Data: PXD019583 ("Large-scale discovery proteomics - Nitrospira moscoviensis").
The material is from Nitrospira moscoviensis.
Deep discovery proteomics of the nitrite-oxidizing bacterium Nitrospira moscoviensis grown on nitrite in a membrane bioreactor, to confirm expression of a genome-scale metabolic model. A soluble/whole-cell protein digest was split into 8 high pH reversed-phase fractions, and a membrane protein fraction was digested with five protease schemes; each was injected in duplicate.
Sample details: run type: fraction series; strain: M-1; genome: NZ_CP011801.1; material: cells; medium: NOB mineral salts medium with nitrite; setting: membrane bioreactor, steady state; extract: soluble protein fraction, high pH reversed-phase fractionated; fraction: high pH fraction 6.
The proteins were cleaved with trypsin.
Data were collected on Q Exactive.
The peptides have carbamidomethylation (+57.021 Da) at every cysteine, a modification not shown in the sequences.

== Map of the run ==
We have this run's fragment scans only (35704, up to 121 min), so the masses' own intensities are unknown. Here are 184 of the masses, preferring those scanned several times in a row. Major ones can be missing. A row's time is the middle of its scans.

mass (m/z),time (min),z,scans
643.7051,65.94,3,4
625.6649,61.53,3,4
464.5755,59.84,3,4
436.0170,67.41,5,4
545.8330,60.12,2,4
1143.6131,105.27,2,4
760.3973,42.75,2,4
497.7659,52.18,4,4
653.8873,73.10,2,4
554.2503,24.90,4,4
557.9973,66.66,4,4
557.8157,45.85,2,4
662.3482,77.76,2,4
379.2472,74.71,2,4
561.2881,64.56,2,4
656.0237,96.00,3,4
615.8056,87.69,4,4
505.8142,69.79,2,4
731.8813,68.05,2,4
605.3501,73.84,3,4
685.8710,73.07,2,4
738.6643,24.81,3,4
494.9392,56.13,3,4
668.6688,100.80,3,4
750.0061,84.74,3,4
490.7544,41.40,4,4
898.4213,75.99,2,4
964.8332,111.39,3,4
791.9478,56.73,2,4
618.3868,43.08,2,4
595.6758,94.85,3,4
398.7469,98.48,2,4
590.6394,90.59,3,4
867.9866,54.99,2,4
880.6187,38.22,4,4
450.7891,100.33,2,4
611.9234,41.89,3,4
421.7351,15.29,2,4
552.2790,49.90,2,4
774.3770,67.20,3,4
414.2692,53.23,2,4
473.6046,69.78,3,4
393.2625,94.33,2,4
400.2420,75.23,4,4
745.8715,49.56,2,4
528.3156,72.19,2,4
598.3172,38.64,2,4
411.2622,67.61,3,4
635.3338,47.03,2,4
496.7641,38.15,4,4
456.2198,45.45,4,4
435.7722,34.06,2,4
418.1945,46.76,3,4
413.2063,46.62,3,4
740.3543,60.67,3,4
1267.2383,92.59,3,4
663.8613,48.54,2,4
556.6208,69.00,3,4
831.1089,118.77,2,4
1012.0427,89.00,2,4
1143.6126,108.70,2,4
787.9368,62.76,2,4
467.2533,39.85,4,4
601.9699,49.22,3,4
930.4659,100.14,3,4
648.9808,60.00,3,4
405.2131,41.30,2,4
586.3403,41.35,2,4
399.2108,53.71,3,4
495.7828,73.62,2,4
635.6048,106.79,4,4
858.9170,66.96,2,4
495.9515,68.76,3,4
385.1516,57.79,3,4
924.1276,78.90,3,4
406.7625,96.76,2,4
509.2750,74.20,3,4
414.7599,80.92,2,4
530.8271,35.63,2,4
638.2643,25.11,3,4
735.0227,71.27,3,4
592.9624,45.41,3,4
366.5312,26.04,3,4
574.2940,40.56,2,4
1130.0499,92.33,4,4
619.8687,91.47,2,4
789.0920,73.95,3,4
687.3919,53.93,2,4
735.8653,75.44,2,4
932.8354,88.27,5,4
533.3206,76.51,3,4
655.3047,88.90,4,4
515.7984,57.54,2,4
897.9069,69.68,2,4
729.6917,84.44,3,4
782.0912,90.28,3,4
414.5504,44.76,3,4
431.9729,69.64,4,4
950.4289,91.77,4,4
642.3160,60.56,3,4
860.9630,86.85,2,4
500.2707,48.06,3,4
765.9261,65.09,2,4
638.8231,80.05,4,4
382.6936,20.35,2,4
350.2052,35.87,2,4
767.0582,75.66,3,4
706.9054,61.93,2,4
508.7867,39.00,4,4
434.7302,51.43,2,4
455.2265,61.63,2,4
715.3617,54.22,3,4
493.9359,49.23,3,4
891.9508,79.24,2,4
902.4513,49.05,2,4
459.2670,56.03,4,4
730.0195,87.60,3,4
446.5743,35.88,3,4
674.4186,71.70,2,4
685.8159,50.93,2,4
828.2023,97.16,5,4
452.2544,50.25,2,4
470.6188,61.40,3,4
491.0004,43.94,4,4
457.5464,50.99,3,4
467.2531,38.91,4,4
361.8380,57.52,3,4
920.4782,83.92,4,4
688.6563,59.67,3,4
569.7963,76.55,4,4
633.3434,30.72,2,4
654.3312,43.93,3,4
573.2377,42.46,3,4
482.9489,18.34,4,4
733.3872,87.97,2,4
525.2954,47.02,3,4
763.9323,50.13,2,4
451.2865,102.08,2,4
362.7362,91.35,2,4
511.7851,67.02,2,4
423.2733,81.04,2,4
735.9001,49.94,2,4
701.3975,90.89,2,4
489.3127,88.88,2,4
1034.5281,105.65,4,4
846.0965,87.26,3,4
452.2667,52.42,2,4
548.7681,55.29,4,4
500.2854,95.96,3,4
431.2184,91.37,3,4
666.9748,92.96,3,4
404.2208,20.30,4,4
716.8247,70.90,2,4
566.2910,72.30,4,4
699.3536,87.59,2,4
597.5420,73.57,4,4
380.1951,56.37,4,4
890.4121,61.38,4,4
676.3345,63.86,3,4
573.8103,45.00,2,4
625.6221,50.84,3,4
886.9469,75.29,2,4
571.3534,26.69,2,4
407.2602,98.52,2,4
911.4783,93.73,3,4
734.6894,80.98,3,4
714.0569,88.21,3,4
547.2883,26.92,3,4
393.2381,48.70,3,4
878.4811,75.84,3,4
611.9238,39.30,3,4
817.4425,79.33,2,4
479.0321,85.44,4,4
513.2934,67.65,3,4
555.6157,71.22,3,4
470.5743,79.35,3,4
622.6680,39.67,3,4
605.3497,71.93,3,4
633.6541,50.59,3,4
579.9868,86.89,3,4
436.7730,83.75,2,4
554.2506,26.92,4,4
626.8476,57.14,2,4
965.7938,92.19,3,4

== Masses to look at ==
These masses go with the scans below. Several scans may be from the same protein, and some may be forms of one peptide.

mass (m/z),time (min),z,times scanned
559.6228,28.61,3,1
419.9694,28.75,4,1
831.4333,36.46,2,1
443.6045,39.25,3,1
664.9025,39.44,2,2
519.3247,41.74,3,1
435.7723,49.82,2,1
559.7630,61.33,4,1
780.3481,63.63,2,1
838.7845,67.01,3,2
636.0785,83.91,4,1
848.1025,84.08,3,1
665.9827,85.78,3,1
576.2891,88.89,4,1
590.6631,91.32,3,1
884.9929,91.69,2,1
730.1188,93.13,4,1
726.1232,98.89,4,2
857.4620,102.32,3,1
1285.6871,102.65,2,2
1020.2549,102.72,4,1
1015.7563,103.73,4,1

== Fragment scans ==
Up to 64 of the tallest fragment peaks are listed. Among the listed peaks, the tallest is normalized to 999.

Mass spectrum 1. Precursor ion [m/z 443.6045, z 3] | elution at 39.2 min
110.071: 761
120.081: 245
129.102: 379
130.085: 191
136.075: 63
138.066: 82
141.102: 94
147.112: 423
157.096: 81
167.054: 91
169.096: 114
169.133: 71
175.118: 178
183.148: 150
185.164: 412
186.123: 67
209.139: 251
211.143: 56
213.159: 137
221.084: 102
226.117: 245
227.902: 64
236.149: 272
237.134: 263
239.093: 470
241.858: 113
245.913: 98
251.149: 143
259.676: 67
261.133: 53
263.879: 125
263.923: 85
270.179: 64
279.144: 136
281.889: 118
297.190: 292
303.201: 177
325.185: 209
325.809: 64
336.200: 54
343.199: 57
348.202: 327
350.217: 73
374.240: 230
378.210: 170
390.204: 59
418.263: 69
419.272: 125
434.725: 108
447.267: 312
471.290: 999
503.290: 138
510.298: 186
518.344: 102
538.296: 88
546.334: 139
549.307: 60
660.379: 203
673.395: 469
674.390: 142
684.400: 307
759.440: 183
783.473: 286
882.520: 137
Matches:
1) VPIHVVGGVPAGVK | confident
Assigned peaks:
110.071: 761 = H immonium
120.081: 245 = ?
129.102: 379 = y1-H2O
130.085: 191 = y1-NH3
136.075: 63 = ?
138.066: 82 = ?
141.102: 94 = ?
147.112: 423 = y1
157.096: 81 = ?
167.054: 91 = ?
169.096: 114 = ?
169.133: 71 = a2
175.118: 178 = ?
183.148: 150 = ?
185.164: 412 = ?
186.123: 67 = ?
209.139: 251 = ?
211.143: 56 = ?
213.159: 137 = ?
221.084: 102 = ?
226.117: 245 = int PAG
227.902: 64 = ?
236.149: 272 = y5^2
237.134: 263 = ?
239.093: 470 = ?
241.858: 113 = ?
245.913: 98 = ?
251.149: 143 = ?
259.676: 67 = ?
261.133: 53 = ?
263.879: 125 = ?
263.923: 85 = ?
270.179: 64 = ?
279.144: 136 = ?
281.889: 118 = ?
297.190: 292 = ?
303.201: 177 = y3
325.185: 209 = int GVPA
325.809: 64 = ?
336.200: 54 = int HVV
343.199: 57 = ?
348.202: 327 = int PIH
350.217: 73 = int IHV
374.240: 230 = y4
378.210: 170 = ?
390.204: 59 = ?
418.263: 69 = ?
419.272: 125 = a4
434.725: 108 = ?
447.267: 312 = b4
471.290: 999 = y5
503.290: 138 = ?
510.298: 186 = y11^2
518.344: 102 = a5
538.296: 88 = ?
546.334: 139 = b5
549.307: 60 = ?
660.379: 203 = ?
673.395: 469 = ?
674.390: 142 = ?
684.400: 307 = y8
759.440: 183 = b8
783.473: 286 = y9
882.520: 137 = y10
Looks chimeric with: LVGILTNR, charge 2, m/z 443.28; its peaks: 175.118 (y1), 213.159 (b2), 270.179 (b3), 390.204 (y3), 503.290 (y4), 673.395 (y6)

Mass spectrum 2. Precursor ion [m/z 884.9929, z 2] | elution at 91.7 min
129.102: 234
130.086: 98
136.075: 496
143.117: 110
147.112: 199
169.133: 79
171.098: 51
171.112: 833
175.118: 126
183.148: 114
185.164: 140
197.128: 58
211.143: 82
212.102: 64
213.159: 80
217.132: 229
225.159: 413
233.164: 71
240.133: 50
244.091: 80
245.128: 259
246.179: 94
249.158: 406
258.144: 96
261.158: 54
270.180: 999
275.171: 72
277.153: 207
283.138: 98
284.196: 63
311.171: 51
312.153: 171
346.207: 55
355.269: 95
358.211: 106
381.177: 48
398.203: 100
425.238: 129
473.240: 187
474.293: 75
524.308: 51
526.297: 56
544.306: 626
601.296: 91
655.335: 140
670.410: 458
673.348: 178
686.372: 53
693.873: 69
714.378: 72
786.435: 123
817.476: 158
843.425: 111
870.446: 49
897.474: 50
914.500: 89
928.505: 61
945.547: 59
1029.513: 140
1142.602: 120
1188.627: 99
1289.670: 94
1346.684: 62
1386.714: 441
Matches:
1) VAVIPFLDQIEPTAQK | confident
Assigned peaks:
129.102: 234 = y1-H2O
130.086: 98 = y1-NH3
136.075: 496 = ?
143.117: 110 = a2
147.112: 199 = y1
169.133: 79 = ?
171.098: 51 = ?
171.112: 833 = b2
175.118: 126 = ?
183.148: 114 = int IP-CO
185.164: 140 = int VI-CO
197.128: 58 = ?
211.143: 82 = int IP
212.102: 64 = ?
213.159: 80 = int VI
217.132: 229 = int PF-CO
225.159: 413 = ?
233.164: 71 = int FL-CO
240.133: 50 = ?
244.091: 80 = int DQ
245.128: 259 = int PF
246.179: 94 = ?
249.158: 406 = ?
258.144: 96 = y2-NH3
261.158: 54 = int FL
270.180: 999 = b3
275.171: 72 = y2
277.153: 207 = ?
283.138: 98 = ?
284.196: 63 = int AVI
311.171: 51 = ?
312.153: 171 = ?
346.207: 55 = y3
355.269: 95 = ?
358.211: 106 = int IPF
381.177: 48 = ?
398.203: 100 = int PTAQ
425.238: 129 = ?
473.240: 187 = int PFLD
474.293: 75 = ?
524.308: 51 = ?
526.297: 56 = y5-H2O
544.306: 626 = y5
601.296: 91 = int PFLDQ
655.335: 140 = y6-H2O
670.410: 458 = ?
673.348: 178 = y6
686.372: 53 = ?
693.873: 69 = y12^2
714.378: 72 = int PFLDQI
786.435: 123 = y7
817.476: 158 = ?
843.425: 111 = ?
870.446: 49 = ?
897.474: 50 = y8-NH3
914.500: 89 = y8
928.505: 61 = ?
945.547: 59 = ?
1029.513: 140 = y9
1142.602: 120 = y10
1188.627: 99 = ?
1289.670: 94 = y11
1346.684: 62 = ?
1386.714: 441 = y12
Looks chimeric with: YLFGTNEQFPVDIVK, charge 2, m/z 885.45; its peaks: 246.179 (y2), 277.153 (b2), 474.293 (y4), 670.410 (y6), 817.476 (y7), 1188.627 (y10), 1346.684 (y12)

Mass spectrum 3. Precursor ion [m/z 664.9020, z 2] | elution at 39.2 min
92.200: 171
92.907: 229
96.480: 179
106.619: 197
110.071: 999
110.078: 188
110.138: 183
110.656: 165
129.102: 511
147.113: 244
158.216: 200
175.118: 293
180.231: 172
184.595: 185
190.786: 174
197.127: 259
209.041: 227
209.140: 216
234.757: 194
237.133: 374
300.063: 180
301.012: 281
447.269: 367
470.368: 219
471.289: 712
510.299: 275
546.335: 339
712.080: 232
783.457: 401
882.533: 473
The same neutral mass as scan 1, in a different charge state and at about the same time. Recurring here: scan 1's b4, b5, y1, y5, y10 and y11^2.
Matches:
1) VPIHVVGGVPAGVK | probable
Assigned peaks:
92.200: 171 = ?
92.907: 229 = ?
96.480: 179 = ?
106.619: 197 = ?
110.071: 999 = H immonium
110.078: 188 = ?
110.138: 183 = ?
110.656: 165 = ?
129.102: 511 = y1-H2O
147.113: 244 = y1
158.216: 200 = ?
175.118: 293 = ?
180.231: 172 = ?
184.595: 185 = ?
190.786: 174 = ?
197.127: 259 = b2
209.041: 227 = ?
209.140: 216 = int HV-CO
234.757: 194 = ?
237.133: 374 = int HV
300.063: 180 = ?
301.012: 281 = ?
447.269: 367 = b4
470.368: 219 = ?
471.289: 712 = y5
510.299: 275 = y11^2
546.335: 339 = b5
712.080: 232 = ?
783.457: 401 = ?
882.533: 473 = y10

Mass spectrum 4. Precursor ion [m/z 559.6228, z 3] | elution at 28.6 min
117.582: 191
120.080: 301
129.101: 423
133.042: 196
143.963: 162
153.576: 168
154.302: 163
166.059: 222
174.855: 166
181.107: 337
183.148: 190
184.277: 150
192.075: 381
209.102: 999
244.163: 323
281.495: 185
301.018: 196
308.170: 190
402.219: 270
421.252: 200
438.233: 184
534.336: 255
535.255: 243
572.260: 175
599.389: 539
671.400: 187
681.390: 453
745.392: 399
Matches:
1) AHVLIHCTPIGM[Oxidation]SPK | confident
Assigned peaks:
117.582: 191 = ?
120.080: 301 = ?
129.101: 423 = y1-H2O
133.042: 196 = C(cam) immonium
143.963: 162 = ?
153.576: 168 = ?
154.302: 163 = ?
166.059: 222 = ?
174.855: 166 = ?
181.107: 337 = a2
183.148: 190 = ?
184.277: 150 = ?
192.075: 381 = ?
209.102: 999 = b2
244.163: 323 = y2
281.495: 185 = ?
301.018: 196 = ?
308.170: 190 = b3
402.219: 270 = ?
421.252: 200 = b4
438.233: 184 = ?
534.336: 255 = b5
535.255: 243 = y5
572.260: 175 = y10^2
599.389: 539 = ?
671.400: 187 = b6
681.390: 453 = y7-CH4SO
745.392: 399 = y7

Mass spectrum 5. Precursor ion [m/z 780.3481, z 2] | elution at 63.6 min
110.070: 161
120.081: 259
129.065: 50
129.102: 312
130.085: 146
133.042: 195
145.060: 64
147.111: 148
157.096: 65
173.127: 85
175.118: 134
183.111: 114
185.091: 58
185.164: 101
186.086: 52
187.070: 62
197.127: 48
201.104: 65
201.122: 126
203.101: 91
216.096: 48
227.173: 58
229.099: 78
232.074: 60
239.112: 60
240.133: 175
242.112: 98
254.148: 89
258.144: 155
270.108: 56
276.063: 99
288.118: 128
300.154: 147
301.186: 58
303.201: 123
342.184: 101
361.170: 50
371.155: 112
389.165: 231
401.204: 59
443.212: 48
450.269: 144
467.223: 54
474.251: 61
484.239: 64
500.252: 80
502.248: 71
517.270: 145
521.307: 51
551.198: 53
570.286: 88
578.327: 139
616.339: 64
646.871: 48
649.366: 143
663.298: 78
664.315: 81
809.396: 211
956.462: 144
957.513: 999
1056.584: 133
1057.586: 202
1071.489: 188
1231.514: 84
Matches:
1) ISGACDFCAGAFGVK | confident
Assigned peaks:
110.070: 161 = ?
120.081: 259 = F immonium
129.065: 50 = ?
129.102: 312 = y1-H2O
130.085: 146 = y1-NH3
133.042: 195 = C(cam) immonium
145.060: 64 = ?
147.111: 148 = y1
157.096: 65 = ?
173.127: 85 = a2
175.118: 134 = ?
183.111: 114 = b2-H2O
185.091: 58 = ?
185.164: 101 = ?
186.086: 52 = ?
187.070: 62 = ?
197.127: 48 = ?
201.104: 65 = ?
201.122: 126 = b2
203.101: 91 = ?
216.096: 48 = int SGA
227.173: 58 = ?
229.099: 78 = ?
232.074: 60 = ?
239.112: 60 = ?
240.133: 175 = b3-H2O
242.112: 98 = ?
254.148: 89 = ?
258.144: 155 = b3
270.108: 56 = ?
276.063: 99 = ?
288.118: 128 = ?
300.154: 147 = ?
301.186: 58 = ?
303.201: 123 = y3
342.184: 101 = ?
361.170: 50 = ?
371.155: 112 = ?
389.165: 231 = ?
401.204: 59 = ?
443.212: 48 = ?
450.269: 144 = y4
467.223: 54 = ?
474.251: 61 = ?
484.239: 64 = ?
500.252: 80 = ?
502.248: 71 = ?
517.270: 145 = ?
521.307: 51 = y5
551.198: 53 = ?
570.286: 88 = ?
578.327: 139 = y6
616.339: 64 = ?
646.871: 48 = ?
649.366: 143 = y7
663.298: 78 = ?
664.315: 81 = ?
809.396: 211 = y8
956.462: 144 = y9
957.513: 999 = ?
1056.584: 133 = ?
1057.586: 202 = ?
1071.489: 188 = y10
1231.514: 84 = y11
Looks chimeric with: TTGEIVPMIVPSSAR, charge 2, m/z 779.42; its peaks: 175.118 (y1), 203.101 (b2), 389.165 (b4), 502.248 (b5), 517.270 (y5), 616.339 (y6), 957.513 (y9), 1056.584 (y10)

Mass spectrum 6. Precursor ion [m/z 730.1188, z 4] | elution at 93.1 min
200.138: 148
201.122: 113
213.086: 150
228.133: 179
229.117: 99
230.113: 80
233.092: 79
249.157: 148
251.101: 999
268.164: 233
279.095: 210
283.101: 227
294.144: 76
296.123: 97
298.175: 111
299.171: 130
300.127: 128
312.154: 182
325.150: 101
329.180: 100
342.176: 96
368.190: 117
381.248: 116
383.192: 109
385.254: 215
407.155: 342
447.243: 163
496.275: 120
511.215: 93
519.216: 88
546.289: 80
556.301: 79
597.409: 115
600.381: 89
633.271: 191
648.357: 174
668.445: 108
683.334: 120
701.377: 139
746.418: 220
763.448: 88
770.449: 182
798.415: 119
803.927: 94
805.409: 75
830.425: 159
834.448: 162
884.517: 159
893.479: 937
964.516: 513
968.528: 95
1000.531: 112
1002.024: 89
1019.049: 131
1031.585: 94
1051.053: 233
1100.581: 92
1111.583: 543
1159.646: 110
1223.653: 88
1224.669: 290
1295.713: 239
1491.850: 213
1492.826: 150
Matches:
1) DYQVDPVTGAVLHADLFEISM[Oxidation]SKPIR | probable
Assigned peaks:
200.138: 148 = ?
201.122: 113 = ?
213.086: 150 = ?
228.133: 179 = int GAV
229.117: 99 = ?
230.113: 80 = int TGA
233.092: 79 = ?
249.157: 148 = ?
251.101: 999 = a2
268.164: 233 = ?
279.095: 210 = b2
283.101: 227 = ?
294.144: 76 = ?
296.123: 97 = ?
298.175: 111 = int PVT
299.171: 130 = ?
300.127: 128 = ?
312.154: 182 = int VDP
325.150: 101 = ?
329.180: 100 = int VTGA
342.176: 96 = ?
368.190: 117 = ?
381.248: 116 = ?
383.192: 109 = ?
385.254: 215 = y3
407.155: 342 = b3
447.243: 163 = ?
496.275: 120 = ?
511.215: 93 = ?
519.216: 88 = ?
546.289: 80 = ?
556.301: 79 = ?
597.409: 115 = ?
600.381: 89 = y5
633.271: 191 = ?
648.357: 174 = y17^3
668.445: 108 = ?
683.334: 120 = ?
701.377: 139 = ?
746.418: 220 = ?
763.448: 88 = ?
770.449: 182 = y7-CH4SO
798.415: 119 = ?
803.927: 94 = ?
805.409: 75 = ?
830.425: 159 = y14^2
834.448: 162 = y7
884.517: 159 = ?
893.479: 937 = ?
964.516: 513 = ?
968.528: 95 = y18-CH4SO^2
1000.531: 112 = y18^2
1002.024: 89 = ?
1019.049: 131 = y19-CH4SO^2
1031.585: 94 = ?
1051.053: 233 = y19^2
1100.581: 92 = y20^2
1111.583: 543 = ?
1159.646: 110 = y10-CH4SO
1223.653: 88 = y10
1224.669: 290 = ?
1295.713: 239 = ?
1491.850: 213 = ?
1492.826: 150 = ?
Looks chimeric with: AVQGNLDPVALFAPLHEIER, charge 3, m/z 730.39; its peaks: 299.171 (b3), 546.289 (y4), 893.479 (y7), 964.516 (y8), 1111.583 (y9), 1224.669 (y10), 1295.713 (y11)

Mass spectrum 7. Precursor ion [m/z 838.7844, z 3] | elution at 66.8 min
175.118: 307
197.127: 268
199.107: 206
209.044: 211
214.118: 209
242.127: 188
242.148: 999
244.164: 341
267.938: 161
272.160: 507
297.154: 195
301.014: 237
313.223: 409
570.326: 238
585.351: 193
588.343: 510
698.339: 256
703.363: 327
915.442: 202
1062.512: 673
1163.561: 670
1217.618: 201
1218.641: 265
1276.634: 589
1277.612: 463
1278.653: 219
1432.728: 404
Matches:
1) IGAVNTIVADKGVLTGSNTDATGALR | probable
Assigned peaks:
175.118: 307 = y1
197.127: 268 = ?
199.107: 206 = ?
209.044: 211 = ?
214.118: 209 = int VN
242.127: 188 = ?
242.148: 999 = b3
244.164: 341 = ?
267.938: 161 = ?
272.160: 507 = int LTG
297.154: 195 = ?
301.014: 237 = ?
313.223: 409 = ?
570.326: 238 = b12^2
585.351: 193 = ?
588.343: 510 = y6
698.339: 256 = ?
703.363: 327 = y7
915.442: 202 = ?
1062.512: 673 = y11
1163.561: 670 = y12
1217.618: 201 = ?
1218.641: 265 = ?
1276.634: 589 = y13
1277.612: 463 = ?
1278.653: 219 = ?
1432.728: 404 = y15

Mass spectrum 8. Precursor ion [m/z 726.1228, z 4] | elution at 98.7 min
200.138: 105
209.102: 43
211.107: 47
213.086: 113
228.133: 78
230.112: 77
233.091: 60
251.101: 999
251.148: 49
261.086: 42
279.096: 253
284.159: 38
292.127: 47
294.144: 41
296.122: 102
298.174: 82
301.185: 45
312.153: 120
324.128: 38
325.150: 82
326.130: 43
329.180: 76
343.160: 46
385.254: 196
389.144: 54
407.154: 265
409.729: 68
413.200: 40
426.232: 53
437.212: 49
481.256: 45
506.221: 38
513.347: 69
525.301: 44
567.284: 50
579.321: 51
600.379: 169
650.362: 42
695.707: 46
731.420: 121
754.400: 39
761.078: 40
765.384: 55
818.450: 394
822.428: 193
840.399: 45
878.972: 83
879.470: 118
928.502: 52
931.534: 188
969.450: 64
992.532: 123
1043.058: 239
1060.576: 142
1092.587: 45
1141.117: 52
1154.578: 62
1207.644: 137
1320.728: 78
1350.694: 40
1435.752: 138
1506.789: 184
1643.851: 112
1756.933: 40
Compared with scan 6, the neutral mass is about 15.98 Da lighter. Shared peaks include that scan's b2, b3, y3 and y5. Moved by the same mass, divided by the ion's charge: that scan's y7 to 818.450, y10 to 1207.644, y14^2 to 822.428, y18^2 to 992.532, y19^2 to 1043.058.
Matches:
1) DYQVDPVTGAVLHADLFEISMSKPIR | confident
Assigned peaks:
200.138: 105 = int QV-CO
209.102: 43 = int HA
211.107: 47 = ?
213.086: 113 = int DP
228.133: 78 = int QV
230.112: 77 = int TGA
233.091: 60 = ?
251.101: 999 = a2
251.148: 49 = int LH
261.086: 42 = b2-H2O
279.096: 253 = b2
284.159: 38 = ?
292.127: 47 = int YQ
294.144: 41 = ?
296.122: 102 = ?
298.174: 82 = int PVT
301.185: 45 = ?
312.153: 120 = int VDP
324.128: 38 = int HAD
325.150: 82 = ?
326.130: 43 = ?
329.180: 76 = int VTGA
343.160: 46 = int QVD
385.254: 196 = y3
389.144: 54 = b3-H2O
407.154: 265 = b3
409.729: 68 = y7^2
413.200: 40 = int DPVT
426.232: 53 = int PVTGA
437.212: 49 = int LHAD
481.256: 45 = ?
506.221: 38 = b4
513.347: 69 = y4
525.301: 44 = int PVTGAV
567.284: 50 = ?
579.321: 51 = ?
600.379: 169 = y5
650.362: 42 = ?
695.707: 46 = y19^3
731.420: 121 = y6
754.400: 39 = ?
761.078: 40 = y21^3
765.384: 55 = ?
818.450: 394 = y7
822.428: 193 = y14^2
840.399: 45 = ?
878.972: 83 = y15^2
879.470: 118 = y15^2 13C
928.502: 52 = y16^2
931.534: 188 = y8
969.450: 64 = ?
992.532: 123 = y18^2
1043.058: 239 = y19^2
1060.576: 142 = y9
1092.587: 45 = y20^2
1141.117: 52 = y21^2
1154.578: 62 = ?
1207.644: 137 = y10
1320.728: 78 = y11
1350.694: 40 = ?
1435.752: 138 = y12
1506.789: 184 = y13
1643.851: 112 = y14
1756.933: 40 = y15

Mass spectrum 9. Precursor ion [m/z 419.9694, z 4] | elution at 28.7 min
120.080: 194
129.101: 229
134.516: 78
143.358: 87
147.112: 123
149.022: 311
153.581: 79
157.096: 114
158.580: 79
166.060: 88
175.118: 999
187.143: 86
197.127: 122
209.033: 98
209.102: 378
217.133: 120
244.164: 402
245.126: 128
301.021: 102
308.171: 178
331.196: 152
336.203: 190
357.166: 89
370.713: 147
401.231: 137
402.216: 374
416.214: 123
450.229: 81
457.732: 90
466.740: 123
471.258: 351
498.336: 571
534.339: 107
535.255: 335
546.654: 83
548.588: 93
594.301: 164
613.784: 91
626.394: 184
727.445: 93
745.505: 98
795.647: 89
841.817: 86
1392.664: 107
Same neutral mass as scan 4, in a different charge state and at about the same time. Recurring here: that scan's b2, b3, b5, y2 and y5.
Matches:
1) AHVLIHCTPIGM[Oxidation]SPK | confident
Assigned peaks:
120.080: 194 = ?
129.101: 229 = y1-H2O
134.516: 78 = ?
143.358: 87 = ?
147.112: 123 = y1
149.022: 311 = ?
153.581: 79 = ?
157.096: 114 = y3-H2O^2
158.580: 79 = ?
166.060: 88 = ?
175.118: 999 = ?
187.143: 86 = ?
197.127: 122 = ?
209.033: 98 = ?
209.102: 378 = b2
217.133: 120 = ?
244.164: 402 = y2
245.126: 128 = ?
301.021: 102 = ?
308.171: 178 = b3
331.196: 152 = y3
336.203: 190 = b6^2
357.166: 89 = ?
370.713: 147 = ?
401.231: 137 = ?
402.216: 374 = ?
416.214: 123 = b7^2
450.229: 81 = ?
457.732: 90 = b8-H2O^2
466.740: 123 = b8^2
471.258: 351 = ?
498.336: 571 = ?
534.339: 107 = b5
535.255: 335 = y5
546.654: 83 = ?
548.588: 93 = ?
594.301: 164 = ?
613.784: 91 = ?
626.394: 184 = ?
727.445: 93 = ?
745.505: 98 = ?
795.647: 89 = ?
841.817: 86 = ?
1392.664: 107 = ?

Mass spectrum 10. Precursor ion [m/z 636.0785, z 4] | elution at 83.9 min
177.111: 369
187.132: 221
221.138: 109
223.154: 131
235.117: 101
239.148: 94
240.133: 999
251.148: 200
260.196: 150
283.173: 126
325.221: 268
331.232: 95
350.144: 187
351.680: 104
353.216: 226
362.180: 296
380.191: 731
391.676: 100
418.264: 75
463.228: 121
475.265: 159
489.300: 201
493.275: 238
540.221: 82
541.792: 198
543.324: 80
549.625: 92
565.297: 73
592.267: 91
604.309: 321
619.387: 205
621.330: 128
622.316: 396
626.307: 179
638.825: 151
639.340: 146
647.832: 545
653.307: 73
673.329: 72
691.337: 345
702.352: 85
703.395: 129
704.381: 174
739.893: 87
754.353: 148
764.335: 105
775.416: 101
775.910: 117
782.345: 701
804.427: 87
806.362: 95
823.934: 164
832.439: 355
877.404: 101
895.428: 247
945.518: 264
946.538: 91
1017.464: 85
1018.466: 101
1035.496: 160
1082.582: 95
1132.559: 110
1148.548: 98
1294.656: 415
Matches:
1) ELHIECLPAALPDHIEVDASALK | confident
Assigned peaks:
177.111: 369 = ?
187.132: 221 = ?
221.138: 109 = ?
223.154: 131 = int LH-CO
235.117: 101 = ?
239.148: 94 = ?
240.133: 999 = int PAA
251.148: 200 = int LH
260.196: 150 = y2
283.173: 126 = ?
325.221: 268 = ?
331.232: 95 = y3
350.144: 187 = int PDH
351.680: 104 = ?
353.216: 226 = int LPAA
362.180: 296 = b3-H2O
380.191: 731 = b3
391.676: 100 = b6^2
418.264: 75 = y4
463.228: 121 = int LPDH
475.265: 159 = b4-H2O
489.300: 201 = y5
493.275: 238 = b4
540.221: 82 = int HIEC
541.792: 198 = y10^2
543.324: 80 = ?
549.625: 92 = y16^3
565.297: 73 = int PAALPD
592.267: 91 = int PDHIE
604.309: 321 = b5-H2O
619.387: 205 = ?
621.330: 128 = ?
622.316: 396 = b5
626.307: 179 = ?
638.825: 151 = y12-H2O^2
639.340: 146 = ?
647.832: 545 = y12^2
653.307: 73 = ?
673.329: 72 = ?
691.337: 345 = int PDHIEV
702.352: 85 = ?
703.395: 129 = y7
704.381: 174 = ?
739.893: 87 = y14^2
754.353: 148 = a6
764.335: 105 = b6-H2O
775.416: 101 = y15^2
775.910: 117 = ?
782.345: 701 = b6
804.427: 87 = ?
806.362: 95 = ?
823.934: 164 = y16^2
832.439: 355 = y8
877.404: 101 = ?
895.428: 247 = b7
945.518: 264 = y9
946.538: 91 = ?
1017.464: 85 = ?
1018.466: 101 = ?
1035.496: 160 = ?
1082.582: 95 = y10
1132.559: 110 = ?
1148.548: 98 = ?
1294.656: 415 = y12

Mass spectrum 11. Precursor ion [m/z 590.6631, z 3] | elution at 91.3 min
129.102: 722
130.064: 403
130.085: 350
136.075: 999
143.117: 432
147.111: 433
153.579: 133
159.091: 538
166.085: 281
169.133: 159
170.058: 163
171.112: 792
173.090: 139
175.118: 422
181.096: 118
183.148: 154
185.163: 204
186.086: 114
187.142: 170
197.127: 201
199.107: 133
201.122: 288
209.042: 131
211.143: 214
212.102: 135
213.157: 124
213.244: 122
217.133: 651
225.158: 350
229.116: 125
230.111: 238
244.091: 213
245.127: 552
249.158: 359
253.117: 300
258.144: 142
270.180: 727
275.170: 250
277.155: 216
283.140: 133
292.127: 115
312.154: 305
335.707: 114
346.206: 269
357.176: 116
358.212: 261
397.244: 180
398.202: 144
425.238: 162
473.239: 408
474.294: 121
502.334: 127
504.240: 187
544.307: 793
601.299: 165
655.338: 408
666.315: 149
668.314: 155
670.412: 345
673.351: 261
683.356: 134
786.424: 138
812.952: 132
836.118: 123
Matches:
1) VAVIPFLDQIEPTAQK via the M+1 peak | confident
Assigned peaks:
129.102: 722 = y1-H2O
130.064: 403 = ?
130.085: 350 = y1-NH3
136.075: 999 = ?
143.117: 432 = a2
147.111: 433 = y1
153.579: 133 = ?
159.091: 538 = ?
166.085: 281 = ?
169.133: 159 = ?
170.058: 163 = ?
171.112: 792 = b2
173.090: 139 = ?
175.118: 422 = ?
181.096: 118 = ?
183.148: 154 = ?
185.163: 204 = ?
186.086: 114 = ?
187.142: 170 = ?
197.127: 201 = ?
199.107: 133 = ?
201.122: 288 = ?
209.042: 131 = ?
211.143: 214 = ?
212.102: 135 = ?
213.157: 124 = ?
213.244: 122 = ?
217.133: 651 = ?
225.158: 350 = ?
229.116: 125 = ?
230.111: 238 = ?
244.091: 213 = ?
245.127: 552 = ?
249.158: 359 = ?
253.117: 300 = ?
258.144: 142 = y2-NH3
270.180: 727 = b3
275.170: 250 = y2
277.155: 216 = ?
283.140: 133 = ?
292.127: 115 = ?
312.154: 305 = ?
335.707: 114 = ?
346.206: 269 = y3
357.176: 116 = int LDQ
358.212: 261 = int IPF
397.244: 180 = ?
398.202: 144 = int PTAQ
425.238: 162 = ?
473.239: 408 = int PFLD
474.294: 121 = ?
502.334: 127 = ?
504.240: 187 = int FLDQ
544.307: 793 = y5
601.299: 165 = ?
655.338: 408 = y6-H2O
666.315: 149 = ?
668.314: 155 = ?
670.412: 345 = ?
673.351: 261 = y6
683.356: 134 = ?
786.424: 138 = y7
812.952: 132 = ?
836.118: 123 = ?

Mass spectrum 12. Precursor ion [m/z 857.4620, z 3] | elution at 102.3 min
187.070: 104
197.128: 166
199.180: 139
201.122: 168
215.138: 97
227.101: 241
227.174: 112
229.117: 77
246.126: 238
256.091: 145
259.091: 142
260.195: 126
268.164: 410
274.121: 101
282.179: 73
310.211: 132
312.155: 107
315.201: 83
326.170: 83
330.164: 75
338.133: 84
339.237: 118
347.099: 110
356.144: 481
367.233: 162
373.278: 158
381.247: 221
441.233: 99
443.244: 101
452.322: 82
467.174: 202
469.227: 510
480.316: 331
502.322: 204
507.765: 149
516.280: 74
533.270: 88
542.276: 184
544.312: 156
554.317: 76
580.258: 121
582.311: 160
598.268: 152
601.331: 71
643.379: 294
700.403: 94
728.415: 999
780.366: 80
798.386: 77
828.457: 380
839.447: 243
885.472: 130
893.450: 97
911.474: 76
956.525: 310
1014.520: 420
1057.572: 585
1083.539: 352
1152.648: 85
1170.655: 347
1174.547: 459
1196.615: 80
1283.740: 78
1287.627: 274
Matches:
1) VPAVLYGQGECLLLTVEPEELIK | probable
2) PVAVLYGQGECLLLTVEPEELIK | unlikely
Two adjacent residues could be the other way round.
Assigned peaks (first sequence):
187.070: 104 = int GE
197.128: 166 = b2
199.180: 139 = int LL-CO
201.122: 168 = int TV
215.138: 97 = int LT
227.101: 241 = int EP
227.174: 112 = int LL
229.117: 77 = int VE
246.126: 238 = int CL-CO
256.091: 145 = ?
259.091: 142 = int EE
260.195: 126 = y2
268.164: 410 = b3
274.121: 101 = int CL
282.179: 73 = ?
310.211: 132 = ?
312.155: 107 = int TVE-H2O
315.201: 83 = ?
326.170: 83 = int VEP
330.164: 75 = int TVE
338.133: 84 = int EPE-H2O
339.237: 118 = a4
347.099: 110 = int GEC
356.144: 481 = int EPE
367.233: 162 = b4
373.278: 158 = y3
381.247: 221 = int PAVL
441.233: 99 = ?
443.244: 101 = int LTVE
452.322: 82 = a5
467.174: 202 = ?
469.227: 510 = int PEEL
480.316: 331 = b5
502.322: 204 = y4
507.765: 149 = ?
516.280: 74 = ?
533.270: 88 = ?
542.276: 184 = ?
544.312: 156 = int PAVLY
554.317: 76 = ?
580.258: 121 = ?
582.311: 160 = int PEELI
598.268: 152 = ?
601.331: 71 = int PAVLYG
643.379: 294 = b6
700.403: 94 = b7
728.415: 999 = y6
780.366: 80 = ?
798.386: 77 = ?
828.457: 380 = b8
839.447: 243 = y7-H2O
885.472: 130 = b9
893.450: 97 = ?
911.474: 76 = ?
956.525: 310 = y8
1014.520: 420 = b10
1057.572: 585 = y9
1083.539: 352 = ?
1152.648: 85 = y10-H2O
1170.655: 347 = y10
1174.547: 459 = b11
1196.615: 80 = ?
1283.740: 78 = y11
1287.627: 274 = b12

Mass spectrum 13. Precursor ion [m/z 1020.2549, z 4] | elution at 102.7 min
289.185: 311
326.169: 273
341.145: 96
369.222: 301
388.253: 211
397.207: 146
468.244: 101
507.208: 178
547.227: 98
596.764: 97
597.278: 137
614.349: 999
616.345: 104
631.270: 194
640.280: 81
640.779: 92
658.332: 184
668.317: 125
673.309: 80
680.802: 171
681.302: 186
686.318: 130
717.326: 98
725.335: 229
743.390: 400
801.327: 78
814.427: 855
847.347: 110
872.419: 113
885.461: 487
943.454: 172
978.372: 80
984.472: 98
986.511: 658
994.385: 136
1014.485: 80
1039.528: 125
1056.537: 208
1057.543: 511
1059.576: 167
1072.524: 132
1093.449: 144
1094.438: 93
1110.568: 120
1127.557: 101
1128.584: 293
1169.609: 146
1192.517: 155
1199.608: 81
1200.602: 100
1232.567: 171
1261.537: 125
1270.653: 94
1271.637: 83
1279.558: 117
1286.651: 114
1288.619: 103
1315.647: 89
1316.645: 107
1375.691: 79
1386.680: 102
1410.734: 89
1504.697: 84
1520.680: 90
Matches:
1) YLDDPDQM[Oxidation]VVSVAAPMSDAKLEALLTSAAATAAEPEVAAK via the M+2 peak | probable
Assigned peaks:
289.185: 311 = y3
326.169: 273 = int PEV
341.145: 96 = int PDQ
369.222: 301 = ?
388.253: 211 = y4
397.207: 146 = int PEVA
468.244: 101 = int PEVAA
507.208: 178 = b4
547.227: 98 = ?
596.764: 97 = ?
597.278: 137 = ?
614.349: 999 = y6
616.345: 104 = ?
631.270: 194 = ?
640.280: 81 = ?
640.779: 92 = ?
658.332: 184 = ?
668.317: 125 = ?
673.309: 80 = ?
680.802: 171 = ?
681.302: 186 = ?
686.318: 130 = int PDQM[Oxidation]VV
717.326: 98 = ?
725.335: 229 = ?
743.390: 400 = y7
801.327: 78 = ?
814.427: 855 = y8
847.347: 110 = b7
872.419: 113 = ?
885.461: 487 = y9
943.454: 172 = ?
978.372: 80 = ?
984.472: 98 = ?
986.511: 658 = y10
994.385: 136 = b8
1014.485: 80 = ?
1039.528: 125 = y11-H2O
1056.537: 208 = ?
1057.543: 511 = y11
1059.576: 167 = ?
1072.524: 132 = ?
1093.449: 144 = b9
1094.438: 93 = ?
1110.568: 120 = y12-H2O
1127.557: 101 = ?
1128.584: 293 = y12
1169.609: 146 = ?
1192.517: 155 = b10
1199.608: 81 = y13
1200.602: 100 = y13 13C
1232.567: 171 = ?
1261.537: 125 = b11-H2O
1270.653: 94 = ?
1271.637: 83 = ?
1279.558: 117 = b11
1286.651: 114 = y14
1288.619: 103 = b24^2
1315.647: 89 = ?
1316.645: 107 = ?
1375.691: 79 = ?
1386.680: 102 = b26-H2O^2
1410.734: 89 = ?
1504.697: 84 = ?
1520.680: 90 = b14

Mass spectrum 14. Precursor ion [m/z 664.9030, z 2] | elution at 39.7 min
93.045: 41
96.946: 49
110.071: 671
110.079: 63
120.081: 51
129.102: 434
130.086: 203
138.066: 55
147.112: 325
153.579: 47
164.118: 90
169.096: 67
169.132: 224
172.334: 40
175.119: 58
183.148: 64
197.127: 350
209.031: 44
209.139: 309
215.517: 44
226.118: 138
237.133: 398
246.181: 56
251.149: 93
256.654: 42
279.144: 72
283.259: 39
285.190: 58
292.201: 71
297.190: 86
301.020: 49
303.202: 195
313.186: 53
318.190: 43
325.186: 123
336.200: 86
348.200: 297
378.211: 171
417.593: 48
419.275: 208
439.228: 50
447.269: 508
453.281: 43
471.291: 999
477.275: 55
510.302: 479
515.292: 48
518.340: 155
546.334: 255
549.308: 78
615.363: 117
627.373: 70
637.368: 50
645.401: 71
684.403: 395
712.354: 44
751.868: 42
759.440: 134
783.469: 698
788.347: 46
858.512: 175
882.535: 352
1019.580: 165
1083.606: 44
The same neutral mass as scan 1, in a different charge state and at about the same time. Recurring here: that scan's b8, y1, y3, y5, y8, y9, y10 and y11^2.
Matches:
1) VPIHVVGGVPAGVK | confident
Assigned peaks:
93.045: 41 = ?
96.946: 49 = ?
110.071: 671 = H immonium
110.079: 63 = ?
120.081: 51 = ?
129.102: 434 = y1-H2O
130.086: 203 = y1-NH3
138.066: 55 = ?
147.112: 325 = y1
153.579: 47 = ?
164.118: 90 = ?
169.096: 67 = int PA
169.132: 224 = a2
172.334: 40 = ?
175.119: 58 = ?
183.148: 64 = ?
197.127: 350 = b2
209.031: 44 = ?
209.139: 309 = int HV-CO
215.517: 44 = ?
226.118: 138 = int PAG
237.133: 398 = int HV
246.181: 56 = y2
251.149: 93 = int IH
256.654: 42 = ?
279.144: 72 = ?
283.259: 39 = ?
285.190: 58 = y3-H2O
292.201: 71 = b3-H2O
297.190: 86 = ?
301.020: 49 = ?
303.202: 195 = y3
313.186: 53 = int VVGG
318.190: 43 = ?
325.186: 123 = int GVPA
336.200: 86 = int HVV
348.200: 297 = int PIH
378.211: 171 = ?
417.593: 48 = ?
419.275: 208 = a4
439.228: 50 = ?
447.269: 508 = b4
453.281: 43 = ?
471.291: 999 = y5
477.275: 55 = ?
510.302: 479 = y11^2
515.292: 48 = ?
518.340: 155 = a5
546.334: 255 = b5
549.308: 78 = ?
615.363: 117 = y13^2
627.373: 70 = y7
637.368: 50 = ?
645.401: 71 = b6
684.403: 395 = y8
712.354: 44 = ?
751.868: 42 = ?
759.440: 134 = b8
783.469: 698 = y9
788.347: 46 = ?
858.512: 175 = b9
882.535: 352 = y10
1019.580: 165 = y11
1083.606: 44 = b12

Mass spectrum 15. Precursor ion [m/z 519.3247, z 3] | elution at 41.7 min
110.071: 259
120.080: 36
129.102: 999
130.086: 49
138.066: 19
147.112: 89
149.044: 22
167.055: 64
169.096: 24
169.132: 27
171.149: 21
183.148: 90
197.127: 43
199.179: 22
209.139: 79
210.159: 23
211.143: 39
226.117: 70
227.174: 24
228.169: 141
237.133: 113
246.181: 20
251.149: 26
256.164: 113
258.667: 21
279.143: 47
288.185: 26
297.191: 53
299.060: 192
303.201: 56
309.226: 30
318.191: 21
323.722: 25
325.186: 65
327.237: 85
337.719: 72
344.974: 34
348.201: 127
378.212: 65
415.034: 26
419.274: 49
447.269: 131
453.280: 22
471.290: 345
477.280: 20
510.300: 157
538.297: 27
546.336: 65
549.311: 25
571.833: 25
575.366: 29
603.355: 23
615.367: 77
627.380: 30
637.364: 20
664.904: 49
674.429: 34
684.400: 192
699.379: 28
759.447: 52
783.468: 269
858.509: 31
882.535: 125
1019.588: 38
Relative to scan 1, this peptide measures about 227.16 Da heavier. The peaks in common include scan 1's y1, y3, y5, y8, y9, y10 and y11^2. Shifted by that mass: scan 1's b4 to 674.429 (b6 here).
Matches:
1) VKVPIHVVGGVPAGVK | confident
Assigned peaks:
110.071: 259 = H immonium
120.080: 36 = ?
129.102: 999 = y1-H2O
130.086: 49 = y1-NH3
138.066: 19 = ?
147.112: 89 = y1
149.044: 22 = ?
167.055: 64 = ?
169.096: 24 = int PA
169.132: 27 = int VP-CO
171.149: 21 = ?
183.148: 90 = ?
197.127: 43 = int VP
199.179: 22 = ?
209.139: 79 = int HV-CO
210.159: 23 = b2-H2O
211.143: 39 = b2-NH3
226.117: 70 = int PAG
227.174: 24 = ?
228.169: 141 = b2
237.133: 113 = int HV
246.181: 20 = y2
251.149: 26 = int IH
256.164: 113 = int VVG
258.667: 21 = ?
279.143: 47 = ?
288.185: 26 = ?
297.191: 53 = ?
299.060: 192 = ?
303.201: 56 = y3
309.226: 30 = b3-H2O
318.191: 21 = ?
323.722: 25 = ?
325.186: 65 = int GVPA
327.237: 85 = b3
337.719: 72 = b6^2
344.974: 34 = ?
348.201: 127 = int PIH
378.212: 65 = ?
415.034: 26 = ?
419.274: 49 = ?
447.269: 131 = int VPIH
453.280: 22 = ?
471.290: 345 = y5
477.280: 20 = ?
510.300: 157 = y11^2
538.297: 27 = ?
546.336: 65 = int PIHVV
549.311: 25 = ?
571.833: 25 = ?
575.366: 29 = ?
603.355: 23 = int PIHVVG
615.367: 77 = y13^2
627.380: 30 = y7
637.364: 20 = ?
664.904: 49 = y14^2
674.429: 34 = b6
684.400: 192 = y8
699.379: 28 = ?
759.447: 52 = ?
783.468: 269 = y9
858.509: 31 = ?
882.535: 125 = y10
1019.588: 38 = y11

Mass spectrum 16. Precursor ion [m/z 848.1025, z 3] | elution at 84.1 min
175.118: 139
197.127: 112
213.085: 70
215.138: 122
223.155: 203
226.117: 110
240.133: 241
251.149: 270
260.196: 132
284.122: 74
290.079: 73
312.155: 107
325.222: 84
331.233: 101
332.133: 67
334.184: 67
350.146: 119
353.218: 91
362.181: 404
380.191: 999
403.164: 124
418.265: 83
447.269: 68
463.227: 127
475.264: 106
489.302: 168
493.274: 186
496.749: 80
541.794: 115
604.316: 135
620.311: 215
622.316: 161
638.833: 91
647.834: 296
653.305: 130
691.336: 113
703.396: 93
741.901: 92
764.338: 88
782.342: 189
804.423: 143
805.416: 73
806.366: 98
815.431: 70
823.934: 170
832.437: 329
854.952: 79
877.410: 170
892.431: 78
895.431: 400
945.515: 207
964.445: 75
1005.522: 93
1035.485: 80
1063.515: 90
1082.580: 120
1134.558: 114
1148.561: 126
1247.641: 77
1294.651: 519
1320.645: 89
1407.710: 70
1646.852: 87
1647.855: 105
Matches:
1) ELHIECLPAALPDHIEVDASALK via the M+1 peak | confident
Assigned peaks:
175.118: 139 = ?
197.127: 112 = ?
213.085: 70 = int PD
215.138: 122 = a2
223.155: 203 = int LH-CO
226.117: 110 = ?
240.133: 241 = int PAA
251.149: 270 = int LH
260.196: 132 = y2
284.122: 74 = ?
290.079: 73 = int EC
312.155: 107 = ?
325.222: 84 = ?
331.233: 101 = y3
332.133: 67 = ?
334.184: 67 = ?
350.146: 119 = int PDH
353.218: 91 = int LPAA
362.181: 404 = b3-H2O
380.191: 999 = b3
403.164: 124 = int IEC
418.265: 83 = y4
447.269: 68 = ?
463.227: 127 = int LPDH
475.264: 106 = b4-H2O
489.302: 168 = y5
493.274: 186 = b4
496.749: 80 = b8^2
541.794: 115 = y10^2
604.316: 135 = ?
620.311: 215 = ?
622.316: 161 = b5
638.833: 91 = y12-H2O^2
647.834: 296 = y12^2
653.305: 130 = ?
691.336: 113 = int PDHIEV
703.396: 93 = y7
741.901: 92 = ?
764.338: 88 = b6-H2O
782.342: 189 = b6
804.423: 143 = ?
805.416: 73 = ?
806.366: 98 = ?
815.431: 70 = y16-NH3^2
823.934: 170 = y16^2
832.437: 329 = y8
854.952: 79 = ?
877.410: 170 = ?
892.431: 78 = ?
895.431: 400 = b7
945.515: 207 = y9
964.445: 75 = ?
1005.522: 93 = ?
1035.485: 80 = ?
1063.515: 90 = b9
1082.580: 120 = y10
1134.558: 114 = b10
1148.561: 126 = ?
1247.641: 77 = b11
1294.651: 519 = y12
1320.645: 89 = ?
1407.710: 70 = ?
1646.852: 87 = y16
1647.855: 105 = y16 13C

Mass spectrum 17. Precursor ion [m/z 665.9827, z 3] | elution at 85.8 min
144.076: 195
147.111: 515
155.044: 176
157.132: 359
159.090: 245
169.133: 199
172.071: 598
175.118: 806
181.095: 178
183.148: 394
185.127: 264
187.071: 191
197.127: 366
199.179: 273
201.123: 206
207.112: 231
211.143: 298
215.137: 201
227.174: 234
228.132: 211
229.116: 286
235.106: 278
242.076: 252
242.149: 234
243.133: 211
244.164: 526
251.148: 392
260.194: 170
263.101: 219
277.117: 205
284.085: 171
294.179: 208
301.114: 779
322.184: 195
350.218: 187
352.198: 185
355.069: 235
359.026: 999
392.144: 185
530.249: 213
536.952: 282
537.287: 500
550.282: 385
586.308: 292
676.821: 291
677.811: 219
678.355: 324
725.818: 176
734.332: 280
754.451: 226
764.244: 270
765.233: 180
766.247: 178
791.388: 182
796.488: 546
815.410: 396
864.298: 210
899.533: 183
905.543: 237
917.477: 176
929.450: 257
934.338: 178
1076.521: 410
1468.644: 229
Matches:
1) NGEIIDFEFNHNELFR via the M+2 peak | confident
Assigned peaks:
144.076: 195 = a2
147.111: 515 = ?
155.044: 176 = b2-NH3
157.132: 359 = ?
159.090: 245 = ?
169.133: 199 = ?
172.071: 598 = b2
175.118: 806 = y1
181.095: 178 = ?
183.148: 394 = ?
185.127: 264 = ?
187.071: 191 = ?
197.127: 366 = ?
199.179: 273 = ?
201.123: 206 = ?
207.112: 231 = ?
211.143: 298 = ?
215.137: 201 = ?
227.174: 234 = ?
228.132: 211 = ?
229.116: 286 = ?
235.106: 278 = ?
242.076: 252 = ?
242.149: 234 = ?
243.133: 211 = ?
244.164: 526 = ?
251.148: 392 = ?
260.194: 170 = ?
263.101: 219 = ?
277.117: 205 = ?
284.085: 171 = b3-NH3
294.179: 208 = ?
301.114: 779 = b3
322.184: 195 = y2
350.218: 187 = ?
352.198: 185 = ?
355.069: 235 = ?
359.026: 999 = ?
392.144: 185 = int DFE
530.249: 213 = y8-NH3^2
536.952: 282 = ?
537.287: 500 = ?
550.282: 385 = ?
586.308: 292 = ?
676.821: 291 = y10^2
677.811: 219 = ?
678.355: 324 = y5
725.818: 176 = y11-NH3^2
734.332: 280 = y11^2
754.451: 226 = ?
764.244: 270 = ?
765.233: 180 = ?
766.247: 178 = ?
791.388: 182 = ?
796.488: 546 = ?
815.410: 396 = y6
864.298: 210 = ?
899.533: 183 = ?
905.543: 237 = ?
917.477: 176 = ?
929.450: 257 = y7
934.338: 178 = ?
1076.521: 410 = y8
1468.644: 229 = ?

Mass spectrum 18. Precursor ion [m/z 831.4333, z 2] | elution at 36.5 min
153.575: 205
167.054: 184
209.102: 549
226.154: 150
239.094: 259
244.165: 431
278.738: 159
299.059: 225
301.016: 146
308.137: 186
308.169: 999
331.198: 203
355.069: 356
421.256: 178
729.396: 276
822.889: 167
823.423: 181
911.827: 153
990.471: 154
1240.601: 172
Matches:
1) AHVLIHCTPIGMSPK via the M+1 peak | confident
Assigned peaks:
153.575: 205 = ?
167.054: 184 = ?
209.102: 549 = b2
226.154: 150 = y2-H2O
239.094: 259 = ?
244.165: 431 = y2
278.738: 159 = ?
299.059: 225 = ?
301.016: 146 = ?
308.137: 186 = ?
308.169: 999 = b3
331.198: 203 = y3
355.069: 356 = ?
421.256: 178 = b4
729.396: 276 = y7
822.889: 167 = ?
823.423: 181 = ?
911.827: 153 = ?
990.471: 154 = y9
1240.601: 172 = y11

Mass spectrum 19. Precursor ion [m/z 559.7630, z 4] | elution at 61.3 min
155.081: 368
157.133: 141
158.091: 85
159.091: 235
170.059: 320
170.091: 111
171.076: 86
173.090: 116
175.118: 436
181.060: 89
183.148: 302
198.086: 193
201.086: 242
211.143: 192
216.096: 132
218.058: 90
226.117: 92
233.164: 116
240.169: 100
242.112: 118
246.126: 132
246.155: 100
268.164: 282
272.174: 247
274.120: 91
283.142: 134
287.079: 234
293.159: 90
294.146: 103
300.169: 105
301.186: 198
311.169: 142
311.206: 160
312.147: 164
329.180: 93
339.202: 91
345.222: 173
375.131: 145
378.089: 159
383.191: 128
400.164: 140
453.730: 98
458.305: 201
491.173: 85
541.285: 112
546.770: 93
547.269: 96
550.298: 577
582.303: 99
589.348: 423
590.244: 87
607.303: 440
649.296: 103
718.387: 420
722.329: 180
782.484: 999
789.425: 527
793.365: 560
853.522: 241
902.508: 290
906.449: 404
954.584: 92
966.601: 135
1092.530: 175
Matches: unidentified
Part of the spectrum fits: QSLAEMIVAR, charge 2, m/z 559.30; its peaks: 175.118 (y1), 216.096 (b2), 246.155 (y2), 329.180 (b3), 345.222 (y3), 458.305 (y4), 589.348 (y5), 718.387 (y6), 789.425 (y7), 902.508 (y8)

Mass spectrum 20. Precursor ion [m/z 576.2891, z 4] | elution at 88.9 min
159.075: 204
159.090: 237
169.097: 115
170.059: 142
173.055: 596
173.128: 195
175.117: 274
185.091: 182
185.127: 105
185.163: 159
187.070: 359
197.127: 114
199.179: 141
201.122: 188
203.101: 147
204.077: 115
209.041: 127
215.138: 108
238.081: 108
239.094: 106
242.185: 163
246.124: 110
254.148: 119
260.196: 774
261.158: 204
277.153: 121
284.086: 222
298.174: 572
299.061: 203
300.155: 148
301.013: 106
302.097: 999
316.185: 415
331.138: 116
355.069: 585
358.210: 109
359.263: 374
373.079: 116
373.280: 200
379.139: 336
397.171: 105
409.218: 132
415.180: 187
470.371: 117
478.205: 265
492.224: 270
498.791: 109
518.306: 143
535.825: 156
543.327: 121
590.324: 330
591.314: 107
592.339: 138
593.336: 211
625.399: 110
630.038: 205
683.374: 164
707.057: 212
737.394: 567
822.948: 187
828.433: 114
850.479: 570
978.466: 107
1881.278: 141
Matches: unidentified

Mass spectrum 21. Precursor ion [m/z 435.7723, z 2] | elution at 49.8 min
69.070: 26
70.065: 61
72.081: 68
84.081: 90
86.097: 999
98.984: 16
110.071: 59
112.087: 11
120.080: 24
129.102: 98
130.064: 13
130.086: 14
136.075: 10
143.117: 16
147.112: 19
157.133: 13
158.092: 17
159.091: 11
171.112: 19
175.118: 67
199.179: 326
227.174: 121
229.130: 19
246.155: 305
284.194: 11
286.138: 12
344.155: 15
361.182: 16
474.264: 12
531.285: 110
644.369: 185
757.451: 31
Matches:
1) ILLGLDAR | confident
Assigned peaks:
69.070: 26 = ?
70.065: 61 = ?
72.081: 68 = ?
84.081: 90 = ?
86.097: 999 = L/I immonium
98.984: 16 = ?
110.071: 59 = ?
112.087: 11 = R-NH3 immonium
120.080: 24 = ?
129.102: 98 = ?
130.064: 13 = ?
130.086: 14 = ?
136.075: 10 = ?
143.117: 16 = int LG-CO
147.112: 19 = ?
157.133: 13 = ?
158.092: 17 = y1-NH3
159.091: 11 = ?
171.112: 19 = int LG
175.118: 67 = y1
199.179: 326 = a2
227.174: 121 = b2
229.130: 19 = y2-NH3
246.155: 305 = y2
284.194: 11 = int LLG
286.138: 12 = int GLD
344.155: 15 = y3-NH3
361.182: 16 = y3
474.264: 12 = y4
531.285: 110 = y5
644.369: 185 = y6
757.451: 31 = y7

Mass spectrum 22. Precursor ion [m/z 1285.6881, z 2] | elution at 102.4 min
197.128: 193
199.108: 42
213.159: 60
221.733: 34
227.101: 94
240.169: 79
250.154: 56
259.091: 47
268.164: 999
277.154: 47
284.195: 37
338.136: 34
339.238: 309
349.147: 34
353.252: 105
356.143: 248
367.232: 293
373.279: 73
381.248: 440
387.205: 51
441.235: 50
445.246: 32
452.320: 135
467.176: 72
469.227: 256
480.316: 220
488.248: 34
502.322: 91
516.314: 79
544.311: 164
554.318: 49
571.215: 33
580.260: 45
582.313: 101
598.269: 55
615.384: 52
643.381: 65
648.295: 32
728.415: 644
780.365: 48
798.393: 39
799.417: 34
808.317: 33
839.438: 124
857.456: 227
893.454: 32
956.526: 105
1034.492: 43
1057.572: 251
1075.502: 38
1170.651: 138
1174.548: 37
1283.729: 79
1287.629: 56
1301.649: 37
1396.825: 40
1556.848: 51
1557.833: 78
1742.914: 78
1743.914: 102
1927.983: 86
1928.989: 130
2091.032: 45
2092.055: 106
Same neutral mass as scan 12, in a different charge state and at about the same time. Shared peaks include scan 12's b12, y3, y4, y6, y8, y9, y10 and y11.
Matches:
1) VPAVLYGQGECLLLTVEPEELIK | confident
Assigned peaks:
197.128: 193 = b2
199.108: 42 = int EP-CO
213.159: 60 = int VL
221.733: 34 = ?
227.101: 94 = int EP
240.169: 79 = a3
250.154: 56 = b3-H2O
259.091: 47 = int EE
268.164: 999 = b3
277.154: 47 = int LY
284.195: 37 = int AVL
338.136: 34 = int EPE-H2O
339.238: 309 = a4
349.147: 34 = int YGQ
353.252: 105 = ?
356.143: 248 = int EPE
367.232: 293 = b4
373.279: 73 = y3
381.248: 440 = int PAVL
387.205: 51 = int CLL
441.235: 50 = ?
445.246: 32 = ?
452.320: 135 = a5
467.176: 72 = ?
469.227: 256 = int PEEL
480.316: 220 = b5
488.248: 34 = ?
502.322: 91 = y4
516.314: 79 = ?
544.311: 164 = int PAVLY
554.318: 49 = ?
571.215: 33 = ?
580.260: 45 = ?
582.313: 101 = int PEELI
598.269: 55 = ?
615.384: 52 = a6
643.381: 65 = b6
648.295: 32 = ?
728.415: 644 = y6
780.365: 48 = ?
798.393: 39 = ?
799.417: 34 = ?
808.317: 33 = ?
839.438: 124 = y7-H2O
857.456: 227 = y7
893.454: 32 = ?
956.526: 105 = y8
1034.492: 43 = ?
1057.572: 251 = y9
1075.502: 38 = ?
1170.651: 138 = y10
1174.548: 37 = b11
1283.729: 79 = y11
1287.629: 56 = b12
1301.649: 37 = ?
1396.825: 40 = y12
1556.848: 51 = y13
1557.833: 78 = ?
1742.914: 78 = y15
1743.914: 102 = y15 13C
1927.983: 86 = y17
1928.989: 130 = y17 13C
2091.032: 45 = ?
2092.055: 106 = ?

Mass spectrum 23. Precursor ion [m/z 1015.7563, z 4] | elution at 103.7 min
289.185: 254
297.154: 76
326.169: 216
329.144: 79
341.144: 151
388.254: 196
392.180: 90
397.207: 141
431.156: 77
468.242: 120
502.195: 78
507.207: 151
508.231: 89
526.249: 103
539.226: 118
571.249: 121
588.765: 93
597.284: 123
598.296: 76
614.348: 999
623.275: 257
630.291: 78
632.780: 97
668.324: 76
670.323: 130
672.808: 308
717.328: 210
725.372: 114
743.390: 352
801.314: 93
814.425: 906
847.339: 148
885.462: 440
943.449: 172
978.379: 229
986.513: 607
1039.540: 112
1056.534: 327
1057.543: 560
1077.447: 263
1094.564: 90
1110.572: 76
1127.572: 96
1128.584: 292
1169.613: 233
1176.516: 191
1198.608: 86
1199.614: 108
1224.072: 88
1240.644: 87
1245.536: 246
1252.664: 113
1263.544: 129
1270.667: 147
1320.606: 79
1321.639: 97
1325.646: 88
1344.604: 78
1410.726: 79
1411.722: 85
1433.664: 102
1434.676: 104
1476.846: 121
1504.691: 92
Matches:
1) YLDDPDQMVVSVAAPMSDAKLEALLTSAAATAAEPEVAAK | confident
Assigned peaks:
289.185: 254 = y3
297.154: 76 = ?
326.169: 216 = int PEV
329.144: 79 = ?
341.144: 151 = int PDQ
388.254: 196 = y4
392.180: 90 = b3
397.207: 141 = int PEVA
431.156: 77 = int PMSD
468.242: 120 = int PEVAA
502.195: 78 = int PMSDA
507.207: 151 = b4
508.231: 89 = ?
526.249: 103 = ?
539.226: 118 = ?
571.249: 121 = int PDQMV
588.765: 93 = ?
597.284: 123 = ?
598.296: 76 = ?
614.348: 999 = y6
623.275: 257 = ?
630.291: 78 = int PMSDAK
632.780: 97 = ?
668.324: 76 = ?
670.323: 130 = int PDQMVV
672.808: 308 = ?
717.328: 210 = ?
725.372: 114 = y7-H2O
743.390: 352 = y7
801.314: 93 = ?
814.425: 906 = y8
847.339: 148 = b7
885.462: 440 = y9
943.449: 172 = ?
978.379: 229 = b8
986.513: 607 = y10
1039.540: 112 = y11-H2O
1056.534: 327 = ?
1057.543: 560 = y11
1077.447: 263 = b9
1094.564: 90 = ?
1110.572: 76 = y12-H2O
1127.572: 96 = ?
1128.584: 292 = y12
1169.613: 233 = ?
1176.516: 191 = b10
1198.608: 86 = ?
1199.614: 108 = y13
1224.072: 88 = b23^2
1240.644: 87 = ?
1245.536: 246 = b11-H2O
1252.664: 113 = ?
1263.544: 129 = b11
1270.667: 147 = ?
1320.606: 79 = ?
1321.639: 97 = ?
1325.646: 88 = ?
1344.604: 78 = b12-H2O
1410.726: 79 = ?
1411.722: 85 = ?
1433.664: 102 = b13
1434.676: 104 = b13 13C
1476.846: 121 = ?
1504.691: 92 = b14

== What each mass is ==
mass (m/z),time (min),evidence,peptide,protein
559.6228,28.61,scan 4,AHVLIHCTPIGM[Oxidation]SPK,aroE
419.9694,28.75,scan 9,AHVLIHCTPIGM[Oxidation]SPK,aroE
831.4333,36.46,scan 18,AHVLIHCTPIGMSPK via the M+1 peak,aroE
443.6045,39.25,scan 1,VPIHVVGGVPAGVK,rplY
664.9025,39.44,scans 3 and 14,VPIHVVGGVPAGVK,rplY
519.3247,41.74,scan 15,VKVPIHVVGGVPAGVK,rplY
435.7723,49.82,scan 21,ILLGLDAR,hisA
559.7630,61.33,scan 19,unassigned,-
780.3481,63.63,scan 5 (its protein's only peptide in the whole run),ISGACDFCAGAFGVK,DsrE family protein (A0A0K2GI45) (rests on one peptide)
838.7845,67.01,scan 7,IGAVNTIVADKGVLTGSNTDATGALR,aroE
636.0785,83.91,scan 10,ELHIECLPAALPDHIEVDASALK,rplY
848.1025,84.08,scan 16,ELHIECLPAALPDHIEVDASALK via the M+1 peak,rplY
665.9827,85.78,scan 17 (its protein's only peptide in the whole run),NGEIIDFEFNHNELFR via the M+2 peak,CMP/dCMP-type deaminase domain-containing protein (A0A0K2G9Z9) (rests on one peptide)
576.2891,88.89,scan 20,unassigned,-
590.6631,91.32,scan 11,VAVIPFLDQIEPTAQK via the M+1 peak,aroE
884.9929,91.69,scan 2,VAVIPFLDQIEPTAQK,aroE
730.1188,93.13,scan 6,DYQVDPVTGAVLHADLFEISM[Oxidation]SKPIR,rplY
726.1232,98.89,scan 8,DYQVDPVTGAVLHADLFEISMSKPIR,rplY
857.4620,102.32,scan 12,VPAVLYGQGECLLLTVEPEELIK,rplY
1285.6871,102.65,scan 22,VPAVLYGQGECLLLTVEPEELIK,rplY
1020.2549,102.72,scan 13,YLDDPDQM[Oxidation]VVSVAAPMSDAKLEALLTSAAATAAEPEVAAK via the M+2 peak,rplY
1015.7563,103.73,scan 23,YLDDPDQMVVSVAAPMSDAKLEALLTSAAATAAEPEVAAK,rplY

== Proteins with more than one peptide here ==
- Scans 1, 3, 6, 8, 10, 12, 13, 14, 15, 16, 22 and 23: 6 peptides of Large ribosomal subunit protein bL25 (rplY, A0A0K2G7Z5). These scans cover residues 27-49, 80-121, 132-154 and 172-211 of its 260 residues.
- Scans 2, 4, 7, 9, 11 and 18: 3 peptides of Shikimate dehydrogenase (NADP(+)) (aroE, A0A0K2G7A2). These scans cover residues 74-115 and 196-210 of its 287 residues.